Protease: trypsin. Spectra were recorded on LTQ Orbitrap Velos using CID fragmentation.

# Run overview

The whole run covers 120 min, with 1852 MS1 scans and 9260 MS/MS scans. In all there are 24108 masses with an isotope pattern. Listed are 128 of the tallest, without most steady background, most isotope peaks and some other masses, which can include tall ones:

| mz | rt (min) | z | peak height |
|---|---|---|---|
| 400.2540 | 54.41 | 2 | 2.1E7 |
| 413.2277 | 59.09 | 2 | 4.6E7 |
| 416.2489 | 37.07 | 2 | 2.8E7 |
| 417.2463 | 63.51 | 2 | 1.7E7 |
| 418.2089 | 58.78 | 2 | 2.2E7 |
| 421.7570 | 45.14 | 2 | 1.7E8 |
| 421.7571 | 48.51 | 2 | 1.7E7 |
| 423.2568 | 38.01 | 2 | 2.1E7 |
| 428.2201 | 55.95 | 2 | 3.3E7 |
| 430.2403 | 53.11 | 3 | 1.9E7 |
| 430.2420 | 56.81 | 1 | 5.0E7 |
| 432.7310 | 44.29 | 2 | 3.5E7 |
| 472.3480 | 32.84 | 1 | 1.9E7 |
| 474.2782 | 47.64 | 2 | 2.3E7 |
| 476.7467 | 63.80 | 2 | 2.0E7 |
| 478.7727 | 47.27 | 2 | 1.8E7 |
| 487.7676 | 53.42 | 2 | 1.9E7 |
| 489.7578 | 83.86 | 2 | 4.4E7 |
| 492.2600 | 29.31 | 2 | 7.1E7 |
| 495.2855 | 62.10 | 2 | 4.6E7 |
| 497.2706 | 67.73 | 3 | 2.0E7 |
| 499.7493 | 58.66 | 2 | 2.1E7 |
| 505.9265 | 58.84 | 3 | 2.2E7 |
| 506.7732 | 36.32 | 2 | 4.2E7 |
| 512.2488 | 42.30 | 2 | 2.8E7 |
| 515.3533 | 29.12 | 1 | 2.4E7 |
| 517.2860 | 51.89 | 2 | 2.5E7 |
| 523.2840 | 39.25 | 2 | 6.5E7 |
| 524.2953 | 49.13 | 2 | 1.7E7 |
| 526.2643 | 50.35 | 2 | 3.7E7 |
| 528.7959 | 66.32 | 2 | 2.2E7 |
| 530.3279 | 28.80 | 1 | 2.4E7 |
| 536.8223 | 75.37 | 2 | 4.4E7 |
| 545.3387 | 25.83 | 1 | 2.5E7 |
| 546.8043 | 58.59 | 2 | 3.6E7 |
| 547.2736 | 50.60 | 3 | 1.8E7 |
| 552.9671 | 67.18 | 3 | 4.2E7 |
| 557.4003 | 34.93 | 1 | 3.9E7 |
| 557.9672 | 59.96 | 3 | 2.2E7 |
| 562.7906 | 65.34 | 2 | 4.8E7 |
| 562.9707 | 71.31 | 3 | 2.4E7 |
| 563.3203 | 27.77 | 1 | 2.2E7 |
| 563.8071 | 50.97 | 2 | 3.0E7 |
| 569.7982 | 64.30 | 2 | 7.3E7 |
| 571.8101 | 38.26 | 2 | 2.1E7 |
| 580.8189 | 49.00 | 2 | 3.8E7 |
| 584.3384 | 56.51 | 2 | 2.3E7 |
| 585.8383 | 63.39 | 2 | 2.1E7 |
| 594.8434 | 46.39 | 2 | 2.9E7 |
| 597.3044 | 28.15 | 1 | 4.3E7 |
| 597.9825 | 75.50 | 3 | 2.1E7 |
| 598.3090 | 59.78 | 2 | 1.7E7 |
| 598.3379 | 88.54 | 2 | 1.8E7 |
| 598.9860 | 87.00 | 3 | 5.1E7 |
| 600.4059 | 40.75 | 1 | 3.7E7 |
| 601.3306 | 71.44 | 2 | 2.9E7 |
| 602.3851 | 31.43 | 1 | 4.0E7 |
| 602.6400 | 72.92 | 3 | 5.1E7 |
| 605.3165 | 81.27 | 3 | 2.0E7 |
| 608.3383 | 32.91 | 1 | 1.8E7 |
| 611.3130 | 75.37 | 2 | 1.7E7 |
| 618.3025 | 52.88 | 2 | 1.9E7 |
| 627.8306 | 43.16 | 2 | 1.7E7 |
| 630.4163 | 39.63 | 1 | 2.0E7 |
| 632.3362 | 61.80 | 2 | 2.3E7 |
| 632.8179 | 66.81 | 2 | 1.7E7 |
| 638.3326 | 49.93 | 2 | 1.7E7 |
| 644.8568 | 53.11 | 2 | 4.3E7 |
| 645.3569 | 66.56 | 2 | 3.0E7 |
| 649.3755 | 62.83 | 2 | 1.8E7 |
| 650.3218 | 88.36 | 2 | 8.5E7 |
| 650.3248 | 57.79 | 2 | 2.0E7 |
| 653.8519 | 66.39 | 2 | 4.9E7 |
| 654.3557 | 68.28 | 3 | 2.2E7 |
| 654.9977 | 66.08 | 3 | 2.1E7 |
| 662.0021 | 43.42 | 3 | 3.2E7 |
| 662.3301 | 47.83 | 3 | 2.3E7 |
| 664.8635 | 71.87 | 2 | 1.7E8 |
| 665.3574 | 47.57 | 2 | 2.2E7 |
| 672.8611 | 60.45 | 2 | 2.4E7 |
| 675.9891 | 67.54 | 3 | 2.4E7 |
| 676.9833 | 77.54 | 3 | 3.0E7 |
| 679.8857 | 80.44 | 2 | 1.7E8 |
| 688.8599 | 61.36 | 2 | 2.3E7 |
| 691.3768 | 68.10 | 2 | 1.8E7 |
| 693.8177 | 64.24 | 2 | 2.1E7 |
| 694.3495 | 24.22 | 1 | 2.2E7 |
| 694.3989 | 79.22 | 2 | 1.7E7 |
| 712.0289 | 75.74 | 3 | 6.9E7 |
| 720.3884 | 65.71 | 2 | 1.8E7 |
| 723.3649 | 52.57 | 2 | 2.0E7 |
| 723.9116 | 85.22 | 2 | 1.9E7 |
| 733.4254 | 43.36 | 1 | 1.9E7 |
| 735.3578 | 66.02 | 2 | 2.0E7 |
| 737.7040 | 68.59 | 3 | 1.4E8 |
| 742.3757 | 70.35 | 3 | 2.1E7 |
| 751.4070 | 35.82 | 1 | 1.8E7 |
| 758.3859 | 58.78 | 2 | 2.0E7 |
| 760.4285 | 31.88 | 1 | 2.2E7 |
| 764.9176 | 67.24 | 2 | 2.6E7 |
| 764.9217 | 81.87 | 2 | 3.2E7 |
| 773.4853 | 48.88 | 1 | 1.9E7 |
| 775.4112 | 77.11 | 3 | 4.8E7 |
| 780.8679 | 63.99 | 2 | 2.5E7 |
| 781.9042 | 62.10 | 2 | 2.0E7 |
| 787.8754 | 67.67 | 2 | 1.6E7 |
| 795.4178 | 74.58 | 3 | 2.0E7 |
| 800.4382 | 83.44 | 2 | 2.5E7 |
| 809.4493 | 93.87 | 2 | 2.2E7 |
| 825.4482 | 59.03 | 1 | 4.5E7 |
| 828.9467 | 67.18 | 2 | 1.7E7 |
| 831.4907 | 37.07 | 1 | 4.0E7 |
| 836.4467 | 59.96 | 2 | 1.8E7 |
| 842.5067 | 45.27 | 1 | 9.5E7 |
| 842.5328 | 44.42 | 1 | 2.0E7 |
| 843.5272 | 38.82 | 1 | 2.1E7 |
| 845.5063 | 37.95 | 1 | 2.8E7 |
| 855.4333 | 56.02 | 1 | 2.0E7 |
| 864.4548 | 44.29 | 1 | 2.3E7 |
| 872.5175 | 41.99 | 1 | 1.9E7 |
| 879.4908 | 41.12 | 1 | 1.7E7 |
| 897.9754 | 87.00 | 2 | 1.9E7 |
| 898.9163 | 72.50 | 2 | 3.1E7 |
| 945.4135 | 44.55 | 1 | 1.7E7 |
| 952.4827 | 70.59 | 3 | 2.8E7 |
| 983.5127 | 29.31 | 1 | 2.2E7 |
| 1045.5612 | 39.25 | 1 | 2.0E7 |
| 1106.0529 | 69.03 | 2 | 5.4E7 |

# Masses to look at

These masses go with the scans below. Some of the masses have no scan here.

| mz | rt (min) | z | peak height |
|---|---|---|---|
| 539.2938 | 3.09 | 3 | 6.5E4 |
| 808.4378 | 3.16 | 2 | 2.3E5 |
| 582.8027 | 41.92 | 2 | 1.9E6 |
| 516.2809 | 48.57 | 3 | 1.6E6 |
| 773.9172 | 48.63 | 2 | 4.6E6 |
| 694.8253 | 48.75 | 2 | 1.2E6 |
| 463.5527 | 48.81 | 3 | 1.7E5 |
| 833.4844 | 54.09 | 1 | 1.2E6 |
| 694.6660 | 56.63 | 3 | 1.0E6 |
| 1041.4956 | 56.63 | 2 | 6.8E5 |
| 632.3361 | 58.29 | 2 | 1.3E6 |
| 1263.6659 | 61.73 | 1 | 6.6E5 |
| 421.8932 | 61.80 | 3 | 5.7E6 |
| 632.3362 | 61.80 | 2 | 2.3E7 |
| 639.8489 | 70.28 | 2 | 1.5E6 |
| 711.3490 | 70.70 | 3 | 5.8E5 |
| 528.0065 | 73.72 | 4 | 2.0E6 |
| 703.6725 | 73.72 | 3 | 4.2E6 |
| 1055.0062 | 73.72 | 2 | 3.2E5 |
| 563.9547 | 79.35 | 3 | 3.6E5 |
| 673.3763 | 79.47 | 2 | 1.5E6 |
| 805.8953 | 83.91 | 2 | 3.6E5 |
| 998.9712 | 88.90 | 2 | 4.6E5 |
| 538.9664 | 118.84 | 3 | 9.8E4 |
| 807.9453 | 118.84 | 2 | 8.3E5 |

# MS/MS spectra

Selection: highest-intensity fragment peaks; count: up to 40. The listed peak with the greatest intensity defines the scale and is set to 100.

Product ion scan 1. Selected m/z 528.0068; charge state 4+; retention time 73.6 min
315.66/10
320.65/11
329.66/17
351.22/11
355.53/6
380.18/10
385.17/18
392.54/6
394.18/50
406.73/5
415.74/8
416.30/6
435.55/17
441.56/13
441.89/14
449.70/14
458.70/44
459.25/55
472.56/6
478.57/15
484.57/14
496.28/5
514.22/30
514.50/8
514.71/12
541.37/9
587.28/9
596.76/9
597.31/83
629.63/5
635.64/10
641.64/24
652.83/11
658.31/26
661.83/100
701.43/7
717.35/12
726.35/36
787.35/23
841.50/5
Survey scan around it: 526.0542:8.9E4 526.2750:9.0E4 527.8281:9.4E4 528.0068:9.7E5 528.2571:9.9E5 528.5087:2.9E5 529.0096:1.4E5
Marked peaks:
mz,ion
416.30,y3
701.43,y6
351.22,y6²⁺
415.74,y7²⁺
459.25,y8²⁺
355.53,y9³⁺
597.31,y10²⁺
661.83,y11²⁺
441.56,y11³⁺
726.35,y12²⁺
484.57,y12³⁺
641.64,y16³⁺
587.28,b5
658.31,b6
329.66,b6²⁺
787.35,b7
394.18,b7²⁺
458.70,b8²⁺
596.76,b10²⁺
406.73,y7-H2O²⁺
652.83,y11-H2O²⁺
717.35,y12-H2O²⁺
320.65,b6-H2O²⁺
385.17,b7-H2O²⁺
449.70,b8-H2O²⁺
514.22,b9-H2O²⁺
514.71,b9-NH3²⁺
441.89,y11³⁺+i
Suggested sequence: SVRDEAEEEFSEGLDKIR
Match confidence: near certain, 99%
Alternative assignments: nothing close

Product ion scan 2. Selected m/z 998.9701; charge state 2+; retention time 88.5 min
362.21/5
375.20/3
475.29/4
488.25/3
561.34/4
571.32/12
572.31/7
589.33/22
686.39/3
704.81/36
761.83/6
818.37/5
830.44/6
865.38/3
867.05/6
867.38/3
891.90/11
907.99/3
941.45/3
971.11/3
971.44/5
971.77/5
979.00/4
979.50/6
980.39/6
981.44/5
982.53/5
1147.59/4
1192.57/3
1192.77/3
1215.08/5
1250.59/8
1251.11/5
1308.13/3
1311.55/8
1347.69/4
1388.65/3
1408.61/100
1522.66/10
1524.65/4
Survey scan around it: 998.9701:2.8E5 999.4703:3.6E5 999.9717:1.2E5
Marked peaks:
mz,ion
488.25,y6
865.38,y9
980.39,y10
1311.55,y13
1408.61,y14
704.81,y14²⁺
1522.66,y15
761.83,y15²⁺
818.37,y16²⁺
891.90,y17²⁺
362.21,b3
475.29,b4
589.33,b5
686.39,b6
571.32,b5-H2O
572.31,b5-NH3
561.34,a5
375.20,int. FLN
Suggested sequence: TLFLNPPSFDDFDGGAGAR
Match confidence: very likely, 90%
Alternative assignments: nothing close

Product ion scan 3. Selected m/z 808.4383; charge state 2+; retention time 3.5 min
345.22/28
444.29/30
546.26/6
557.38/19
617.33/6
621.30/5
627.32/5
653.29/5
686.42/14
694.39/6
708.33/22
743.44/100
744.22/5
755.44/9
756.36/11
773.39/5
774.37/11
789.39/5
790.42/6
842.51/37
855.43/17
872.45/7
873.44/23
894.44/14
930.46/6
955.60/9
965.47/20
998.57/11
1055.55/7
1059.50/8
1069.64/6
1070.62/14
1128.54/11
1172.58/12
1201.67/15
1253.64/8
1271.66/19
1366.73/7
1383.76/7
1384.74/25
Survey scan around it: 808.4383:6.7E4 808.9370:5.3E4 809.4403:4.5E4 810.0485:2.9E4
Marked peaks:
mz,ion
345.22,y3
444.29,y4
557.38,y5
686.42,y6
743.44,y7
842.51,y8
955.60,y9
1070.62,y10
1201.67,y11
694.39,y13²⁺
546.26,b5
774.37,b7
873.44,b8
930.46,b9
1059.50,b10
1172.58,b11
1271.66,b12
1384.74,b13
756.36,b7-H2O
855.43,b8-H2O
1253.64,b12-H2O
1366.73,b13-H2O
Suggested sequence: LDSVMN(deam)LVGELVLGR
Match confidence: near certain, 99%
Alternative assignments: nothing close

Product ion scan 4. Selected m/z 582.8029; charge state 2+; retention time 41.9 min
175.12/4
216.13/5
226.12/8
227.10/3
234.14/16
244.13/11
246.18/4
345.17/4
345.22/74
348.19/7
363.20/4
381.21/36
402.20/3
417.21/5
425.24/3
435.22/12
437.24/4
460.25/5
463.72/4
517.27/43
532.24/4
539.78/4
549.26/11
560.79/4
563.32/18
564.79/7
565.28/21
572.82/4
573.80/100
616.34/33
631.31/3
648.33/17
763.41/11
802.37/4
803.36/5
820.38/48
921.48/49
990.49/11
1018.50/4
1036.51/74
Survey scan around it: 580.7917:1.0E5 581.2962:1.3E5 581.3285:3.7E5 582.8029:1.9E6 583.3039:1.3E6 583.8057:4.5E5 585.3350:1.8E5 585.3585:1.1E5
Marked peaks:
mz,ion
175.12,y1
345.22,y3
460.25,y4
517.27,y5
616.34,y6
763.41,y7
921.48,y9
1036.51,y10
244.13,b2
345.17,b3
402.20,b4
549.26,b5
648.33,b6
820.38,b8
990.49,b10
1018.50,y10-H2O
226.12,b2-H2O
227.10,b2-NH3
532.24,b5-NH3
631.31,b6-NH3
802.37,b8-H2O
803.36,b8-NH3
216.13,a2
573.80,p-H2O²⁺
Suggested sequence: KDTGFVGDAVR
Match confidence: near certain, 99%
Alternative assignments: nothing close

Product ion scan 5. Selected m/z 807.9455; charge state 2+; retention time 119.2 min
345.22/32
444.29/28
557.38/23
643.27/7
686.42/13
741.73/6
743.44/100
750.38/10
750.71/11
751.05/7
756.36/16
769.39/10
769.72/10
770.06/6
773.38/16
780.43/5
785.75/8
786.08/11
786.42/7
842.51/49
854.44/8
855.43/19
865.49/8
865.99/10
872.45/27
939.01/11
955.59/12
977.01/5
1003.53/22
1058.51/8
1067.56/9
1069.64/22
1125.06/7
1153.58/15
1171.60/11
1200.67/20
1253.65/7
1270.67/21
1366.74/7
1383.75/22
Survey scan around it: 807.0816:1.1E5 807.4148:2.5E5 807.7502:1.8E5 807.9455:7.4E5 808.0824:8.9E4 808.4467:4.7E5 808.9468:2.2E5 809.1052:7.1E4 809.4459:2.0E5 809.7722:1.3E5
Compared with scan 3, the neutral mass is about 0.99 Da lighter. Shared peaks include scan 3's y3, y4, y5, y6, y7, y8 and y9. Moved by the same mass: scan 3's b7 to 773.38, b8 to 872.45, b10 to 1058.51, b11 to 1171.60, b12 to 1270.67.
Marked peaks:
mz,ion
345.22,y3
444.29,y4
557.38,y5
686.42,y6
743.44,y7
842.51,y8
955.59,y9
1069.64,y10
1200.67,y11
773.38,b7
872.45,b8
1058.51,b10
1171.60,b11
1270.67,b12
1383.75,b13
643.27,b6-NH3
756.36,b7-NH3
854.44,b8-H2O
855.43,b8-NH3
1153.58,b11-H2O
1253.65,b12-NH3
Suggested sequence: LDSVMNLVGELVLGR
Match confidence: near certain, 99%
Alternative assignments: nothing close

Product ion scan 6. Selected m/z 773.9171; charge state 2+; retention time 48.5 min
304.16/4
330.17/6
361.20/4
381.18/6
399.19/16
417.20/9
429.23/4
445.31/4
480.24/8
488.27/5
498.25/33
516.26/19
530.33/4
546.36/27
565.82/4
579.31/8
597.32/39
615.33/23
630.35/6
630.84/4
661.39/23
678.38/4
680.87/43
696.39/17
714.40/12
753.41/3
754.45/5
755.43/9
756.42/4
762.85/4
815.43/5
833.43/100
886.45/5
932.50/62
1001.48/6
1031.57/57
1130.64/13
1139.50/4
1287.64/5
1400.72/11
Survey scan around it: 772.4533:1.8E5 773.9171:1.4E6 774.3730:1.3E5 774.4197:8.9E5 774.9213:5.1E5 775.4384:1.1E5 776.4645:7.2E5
Marked peaks:
mz,ion
445.31,y4
546.36,y5
661.39,y6
833.43,y8
932.50,y9
1031.57,y10
1130.64,y11
565.82,y11²⁺
630.35,y12²⁺
680.87,y13²⁺
417.20,b4
516.26,b5
615.33,b6
714.40,b7
886.45,b9
1001.48,b10
1287.64,b13
1400.72,b14
815.43,y8-H2O
399.19,b4-H2O
498.25,b5-H2O
597.32,b6-H2O
696.39,b7-H2O
753.41,b8-H2O
488.27,a5
330.17,int. VTE
429.23,int. VTEV
Suggested sequence: SVTEVVVGDDTGKIK
Match confidence: near certain, 99%
Alternative assignments: nothing close

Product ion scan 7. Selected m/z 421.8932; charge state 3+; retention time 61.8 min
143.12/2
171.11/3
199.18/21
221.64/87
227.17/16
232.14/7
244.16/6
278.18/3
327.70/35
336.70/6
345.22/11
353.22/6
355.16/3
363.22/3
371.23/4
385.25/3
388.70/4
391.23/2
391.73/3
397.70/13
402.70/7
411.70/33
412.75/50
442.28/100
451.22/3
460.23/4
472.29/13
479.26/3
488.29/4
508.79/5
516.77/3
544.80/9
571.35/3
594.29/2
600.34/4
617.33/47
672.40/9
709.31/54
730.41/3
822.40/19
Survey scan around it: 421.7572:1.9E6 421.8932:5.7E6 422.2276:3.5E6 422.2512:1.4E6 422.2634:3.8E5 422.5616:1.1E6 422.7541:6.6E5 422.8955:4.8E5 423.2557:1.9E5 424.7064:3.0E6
Marked peaks:
mz,ion
232.14,y2
345.22,y3
442.28,y4
221.64,y4²⁺
278.18,y5²⁺
479.26,b4
594.29,b5
709.31,b6
355.16,b6²⁺
822.40,b7
411.70,b7²⁺
460.23,b8²⁺
516.77,b9²⁺
402.70,b7-H2O²⁺
451.22,b8-H2O²⁺
143.12,int. LG-CO
171.11,int. LG
Suggested sequence: HQ(deam)VIN(deam)DLPLGR
Match confidence: very likely, 95%
Alternative assignments: nothing close

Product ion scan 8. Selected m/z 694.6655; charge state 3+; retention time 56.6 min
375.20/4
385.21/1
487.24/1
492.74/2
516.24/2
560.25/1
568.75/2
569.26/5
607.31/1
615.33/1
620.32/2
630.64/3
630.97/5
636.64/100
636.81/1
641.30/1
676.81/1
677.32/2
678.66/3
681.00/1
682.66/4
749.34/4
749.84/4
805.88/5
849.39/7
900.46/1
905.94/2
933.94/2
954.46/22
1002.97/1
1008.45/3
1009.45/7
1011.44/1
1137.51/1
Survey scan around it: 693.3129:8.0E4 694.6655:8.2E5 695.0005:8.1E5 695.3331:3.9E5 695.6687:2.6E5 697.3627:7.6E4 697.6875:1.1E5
Marked peaks:
mz,ion
607.31,y5
641.30,y11²⁺
749.34,y13²⁺
805.88,y14²⁺
849.39,y15²⁺
905.94,y16²⁺
954.46,y17²⁺
636.64,y17³⁺
385.21,b4
749.84,y13²⁺+i
Suggested sequence: SSPLSLESNSSKEETIMDK
Match confidence: very likely, 90%
Alternative assignments: nothing close

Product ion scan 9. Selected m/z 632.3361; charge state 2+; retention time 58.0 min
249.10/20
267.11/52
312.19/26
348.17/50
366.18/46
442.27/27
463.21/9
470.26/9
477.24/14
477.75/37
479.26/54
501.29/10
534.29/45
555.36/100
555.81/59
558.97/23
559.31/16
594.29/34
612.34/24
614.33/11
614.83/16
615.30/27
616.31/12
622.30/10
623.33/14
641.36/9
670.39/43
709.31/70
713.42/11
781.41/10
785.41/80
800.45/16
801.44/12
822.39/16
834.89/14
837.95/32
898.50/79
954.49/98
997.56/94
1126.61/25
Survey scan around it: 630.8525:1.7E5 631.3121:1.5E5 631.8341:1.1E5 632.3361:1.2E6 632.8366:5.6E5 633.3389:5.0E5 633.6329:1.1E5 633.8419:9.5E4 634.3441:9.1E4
Same neutral mass as scan 7, at another charge, but 4 min earlier. Recurring here: scan 7's b4, b5, b6, b7 and y4.
Marked peaks:
mz,ion
442.27,y4
555.36,y5
670.39,y6
785.41,y7
898.50,y8
997.56,y9
1126.61,y10
267.11,b2
366.18,b3
479.26,b4
594.29,b5
709.31,b6
822.39,b7
249.10,b2-H2O
348.17,b3-H2O
623.33,p-H2O²⁺
Suggested sequence: HQ(deam)VIN(deam)DLPLGR
Match confidence: near certain, 99%
Alternative assignments: nothing close

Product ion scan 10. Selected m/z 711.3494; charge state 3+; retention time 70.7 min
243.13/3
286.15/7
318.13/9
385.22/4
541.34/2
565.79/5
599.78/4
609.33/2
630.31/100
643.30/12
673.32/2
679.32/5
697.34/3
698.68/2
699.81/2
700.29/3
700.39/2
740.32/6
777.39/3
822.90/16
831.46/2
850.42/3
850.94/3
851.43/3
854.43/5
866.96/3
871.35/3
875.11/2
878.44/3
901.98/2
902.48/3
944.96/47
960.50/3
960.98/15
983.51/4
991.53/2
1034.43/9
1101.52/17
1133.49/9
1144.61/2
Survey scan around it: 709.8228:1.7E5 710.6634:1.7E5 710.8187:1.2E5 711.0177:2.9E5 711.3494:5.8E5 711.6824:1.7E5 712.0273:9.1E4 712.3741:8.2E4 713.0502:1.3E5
Marked peaks: nothing assigned
Suggested sequence: not identified

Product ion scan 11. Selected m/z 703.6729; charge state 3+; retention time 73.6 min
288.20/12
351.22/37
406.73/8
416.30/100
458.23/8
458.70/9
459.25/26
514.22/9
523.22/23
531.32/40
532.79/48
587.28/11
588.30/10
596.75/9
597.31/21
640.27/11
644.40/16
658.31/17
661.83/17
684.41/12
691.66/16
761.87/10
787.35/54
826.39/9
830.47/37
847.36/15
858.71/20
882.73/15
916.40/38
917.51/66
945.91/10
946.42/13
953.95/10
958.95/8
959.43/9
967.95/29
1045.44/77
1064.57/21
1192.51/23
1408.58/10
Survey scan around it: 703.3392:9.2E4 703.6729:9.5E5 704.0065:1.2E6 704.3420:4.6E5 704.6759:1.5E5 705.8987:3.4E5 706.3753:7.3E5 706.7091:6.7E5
Same neutral mass as scan 1, in a different charge state and at about the same time. Recurring here: that scan's b7, b8²⁺, b10²⁺, y3, y6²⁺, y8²⁺, y10²⁺ and y11²⁺.
Marked peaks:
mz,ion
288.20,y2
416.30,y3
531.32,y4
644.40,y5
351.22,y6²⁺
830.47,y7
917.51,y8
459.25,y8²⁺
1064.57,y9
532.79,y9²⁺
597.31,y10²⁺
661.83,y11²⁺
761.87,y13²⁺
826.39,y14²⁺
458.23,b4
587.28,b5
658.31,b6
787.35,b7
916.40,b8
458.70,b8²⁺
1045.44,b9
523.22,b9²⁺
1192.51,b10
596.75,b10²⁺
640.27,b11²⁺
1408.58,b12
847.36,b15²⁺
967.95,b17²⁺
684.41,y6-NH3
406.73,y7-H2O²⁺
588.30,y10-H2O²⁺
514.22,b9-H2O²⁺
958.95,b17-H2O²⁺
959.43,b17-NH3²⁺
Suggested sequence: SVRDEAEEEFSEGLDKIR
Match confidence: near certain, 99%
Alternative assignments: nothing close

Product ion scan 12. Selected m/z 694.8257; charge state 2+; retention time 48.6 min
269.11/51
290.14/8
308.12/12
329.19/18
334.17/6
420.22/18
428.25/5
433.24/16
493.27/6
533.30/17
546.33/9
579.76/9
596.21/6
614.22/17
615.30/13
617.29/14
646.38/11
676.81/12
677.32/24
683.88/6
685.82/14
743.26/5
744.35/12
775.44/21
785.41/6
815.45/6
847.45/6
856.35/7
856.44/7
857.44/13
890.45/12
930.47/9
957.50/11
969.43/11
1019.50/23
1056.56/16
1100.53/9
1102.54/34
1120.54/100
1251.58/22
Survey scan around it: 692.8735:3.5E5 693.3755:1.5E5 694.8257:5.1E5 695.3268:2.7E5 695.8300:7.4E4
Marked peaks:
mz,ion
420.22,y4
533.30,y5
646.38,y6
890.45,y8
1019.50,y9
1120.54,y10
1251.58,y11
269.11,b2
614.22,b5
743.26,b6
856.35,b7
969.43,b8
1102.54,y10-H2O
617.29,y11-H2O²⁺
596.21,b5-H2O
685.82,p-H2O²⁺
Suggested sequence: HMTEDEILSASR
Match confidence: near certain, 99%
Alternative assignments: nothing close

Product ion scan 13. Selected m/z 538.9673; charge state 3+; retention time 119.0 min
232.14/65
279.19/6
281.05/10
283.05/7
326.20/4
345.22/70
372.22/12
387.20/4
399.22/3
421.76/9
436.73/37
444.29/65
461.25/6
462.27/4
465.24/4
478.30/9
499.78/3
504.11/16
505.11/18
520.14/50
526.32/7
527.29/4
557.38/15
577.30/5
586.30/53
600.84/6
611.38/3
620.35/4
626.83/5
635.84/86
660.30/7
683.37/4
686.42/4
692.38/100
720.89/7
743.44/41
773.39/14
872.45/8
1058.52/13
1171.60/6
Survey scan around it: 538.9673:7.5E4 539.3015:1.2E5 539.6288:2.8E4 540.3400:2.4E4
Same neutral mass as scan 5, at another charge and at about the same time. Shared peaks include scan 5's b8, b10, b11, y3, y4, y5, y6 and y7.
Marked peaks:
mz,ion
232.14,y2
345.22,y3
444.29,y4
557.38,y5
279.19,y5²⁺
686.42,y6
743.44,y7
372.22,y7²⁺
421.76,y8²⁺
478.30,y9²⁺
600.84,y11²⁺
660.30,b6
773.39,b7
872.45,b8
1058.52,b10
1171.60,b11
399.22,int. LVGE
Suggested sequence: LDSVMNLVGELVLGR
Match confidence: near certain, 99%
Alternative assignments: nothing close

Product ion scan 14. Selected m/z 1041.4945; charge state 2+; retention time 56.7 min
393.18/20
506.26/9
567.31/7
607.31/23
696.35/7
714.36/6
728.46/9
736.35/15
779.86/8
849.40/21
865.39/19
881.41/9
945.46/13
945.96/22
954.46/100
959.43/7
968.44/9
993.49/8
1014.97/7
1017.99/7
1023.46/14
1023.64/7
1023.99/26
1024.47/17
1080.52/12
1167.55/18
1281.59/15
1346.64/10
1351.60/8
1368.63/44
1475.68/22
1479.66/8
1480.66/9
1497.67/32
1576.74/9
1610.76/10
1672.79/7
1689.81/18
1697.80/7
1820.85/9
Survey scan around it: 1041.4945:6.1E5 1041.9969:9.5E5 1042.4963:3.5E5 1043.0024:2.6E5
Same neutral mass as scan 8, in a different charge state and at about the same time. The peaks in common include scan 8's y5, y15²⁺ and y17²⁺.
Marked peaks:
mz,ion
393.18,y3
506.26,y4
607.31,y5
736.35,y6
865.39,y7
993.49,y8
1080.52,y9
1167.55,y10
1281.59,y11
1368.63,y12
1497.67,y13
1610.76,y14
1697.80,y15
849.40,y15²⁺
954.46,y17²⁺
714.36,b7
1346.64,b13
1475.68,b14
1576.74,b15
1689.81,b16
1820.85,b17
968.44,b18²⁺
1351.60,y12-NH3
1479.66,y13-H2O
945.46,y17-H2O²⁺
945.96,y17-NH3²⁺
567.31,b6-H2O
696.35,b7-H2O
779.86,b15-H2O²⁺
1672.79,b16-NH3
959.43,b18-H2O²⁺
1480.66,y13-H2O+i
Suggested sequence: SSPLSLESNSSKEETIMDK
Match confidence: near certain, 99%
Alternative assignments: nothing close

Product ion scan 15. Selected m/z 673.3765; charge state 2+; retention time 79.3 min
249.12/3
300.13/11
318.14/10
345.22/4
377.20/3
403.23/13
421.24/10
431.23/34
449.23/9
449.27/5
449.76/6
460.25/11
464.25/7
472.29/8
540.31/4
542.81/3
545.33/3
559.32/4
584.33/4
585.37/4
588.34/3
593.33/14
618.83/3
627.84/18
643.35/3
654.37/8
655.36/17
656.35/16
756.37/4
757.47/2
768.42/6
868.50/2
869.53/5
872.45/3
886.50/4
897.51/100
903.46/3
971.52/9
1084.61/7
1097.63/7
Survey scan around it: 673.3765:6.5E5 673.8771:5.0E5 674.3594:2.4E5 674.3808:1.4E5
Marked peaks:
mz,ion
345.22,y3
460.25,y4
559.32,y5
897.51,y8
1097.63,y10
249.12,b2
886.50,b8
540.31,y10-H2O²⁺
318.14,b3-H2O
431.23,b4-H2O
Suggested sequence: FTSIPQLVDIGR
Match confidence: very likely, 90%
Alternative assignments: nothing close

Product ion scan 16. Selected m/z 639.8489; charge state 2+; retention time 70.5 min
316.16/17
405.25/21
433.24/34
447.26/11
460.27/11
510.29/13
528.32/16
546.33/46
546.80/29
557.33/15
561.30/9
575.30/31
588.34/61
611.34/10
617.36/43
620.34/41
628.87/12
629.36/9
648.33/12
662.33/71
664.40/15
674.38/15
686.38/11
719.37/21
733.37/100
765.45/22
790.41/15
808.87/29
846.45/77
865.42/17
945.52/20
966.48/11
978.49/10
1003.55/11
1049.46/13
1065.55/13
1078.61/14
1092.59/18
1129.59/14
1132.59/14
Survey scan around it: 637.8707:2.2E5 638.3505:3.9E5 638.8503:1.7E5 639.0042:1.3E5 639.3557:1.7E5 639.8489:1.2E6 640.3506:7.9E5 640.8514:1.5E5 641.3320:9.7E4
Marked peaks:
mz,ion
460.27,y4
575.30,y5
662.33,y6
733.37,y7
846.45,y8
945.52,y9
1092.59,y10
546.80,y10²⁺
433.24,b4
546.33,b5
617.36,b6
1003.55,b10
1132.59,b11
316.16,b3-H2O
528.32,b5-H2O
686.38,b7-H2O
405.25,a4
447.26,int. SFVL
Suggested sequence: VSFVLASDALEK
Match confidence: near certain, 99%
Alternative assignments: nothing close

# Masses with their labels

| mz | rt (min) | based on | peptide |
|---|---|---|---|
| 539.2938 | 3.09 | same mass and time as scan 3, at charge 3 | LDSVMN(deam)LVGELVLGR |
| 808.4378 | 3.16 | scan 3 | LDSVMN(deam)LVGELVLGR |
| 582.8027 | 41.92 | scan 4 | KDTGFVGDAVR |
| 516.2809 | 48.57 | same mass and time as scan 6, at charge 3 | SVTEVVVGDDTGKIK |
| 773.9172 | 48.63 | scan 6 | SVTEVVVGDDTGKIK |
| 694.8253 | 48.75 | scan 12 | HMTEDEILSASR |
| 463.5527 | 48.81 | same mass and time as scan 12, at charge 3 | HMTEDEILSASR |
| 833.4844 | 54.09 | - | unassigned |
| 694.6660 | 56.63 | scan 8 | SSPLSLESNSSKEETIMDK |
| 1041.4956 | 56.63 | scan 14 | SSPLSLESNSSKEETIMDK |
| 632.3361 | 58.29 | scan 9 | HQ(deam)VIN(deam)DLPLGR |
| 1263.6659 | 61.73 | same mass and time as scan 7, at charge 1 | HQ(deam)VIN(deam)DLPLGR |
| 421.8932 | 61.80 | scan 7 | HQ(deam)VIN(deam)DLPLGR |
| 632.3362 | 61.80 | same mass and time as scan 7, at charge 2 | HQ(deam)VIN(deam)DLPLGR |
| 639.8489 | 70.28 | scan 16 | VSFVLASDALEK |
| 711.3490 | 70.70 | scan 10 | unassigned |
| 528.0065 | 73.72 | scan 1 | SVRDEAEEEFSEGLDKIR |
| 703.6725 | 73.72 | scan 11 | SVRDEAEEEFSEGLDKIR |
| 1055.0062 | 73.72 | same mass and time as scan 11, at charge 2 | SVRDEAEEEFSEGLDKIR |
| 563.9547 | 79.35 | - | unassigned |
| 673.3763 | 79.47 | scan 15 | FTSIPQLVDIGR |
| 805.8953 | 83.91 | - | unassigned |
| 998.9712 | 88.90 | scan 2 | TLFLNPPSFDDFDGGAGAR |
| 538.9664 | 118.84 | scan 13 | LDSVMNLVGELVLGR |
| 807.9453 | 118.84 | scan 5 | LDSVMNLVGELVLGR |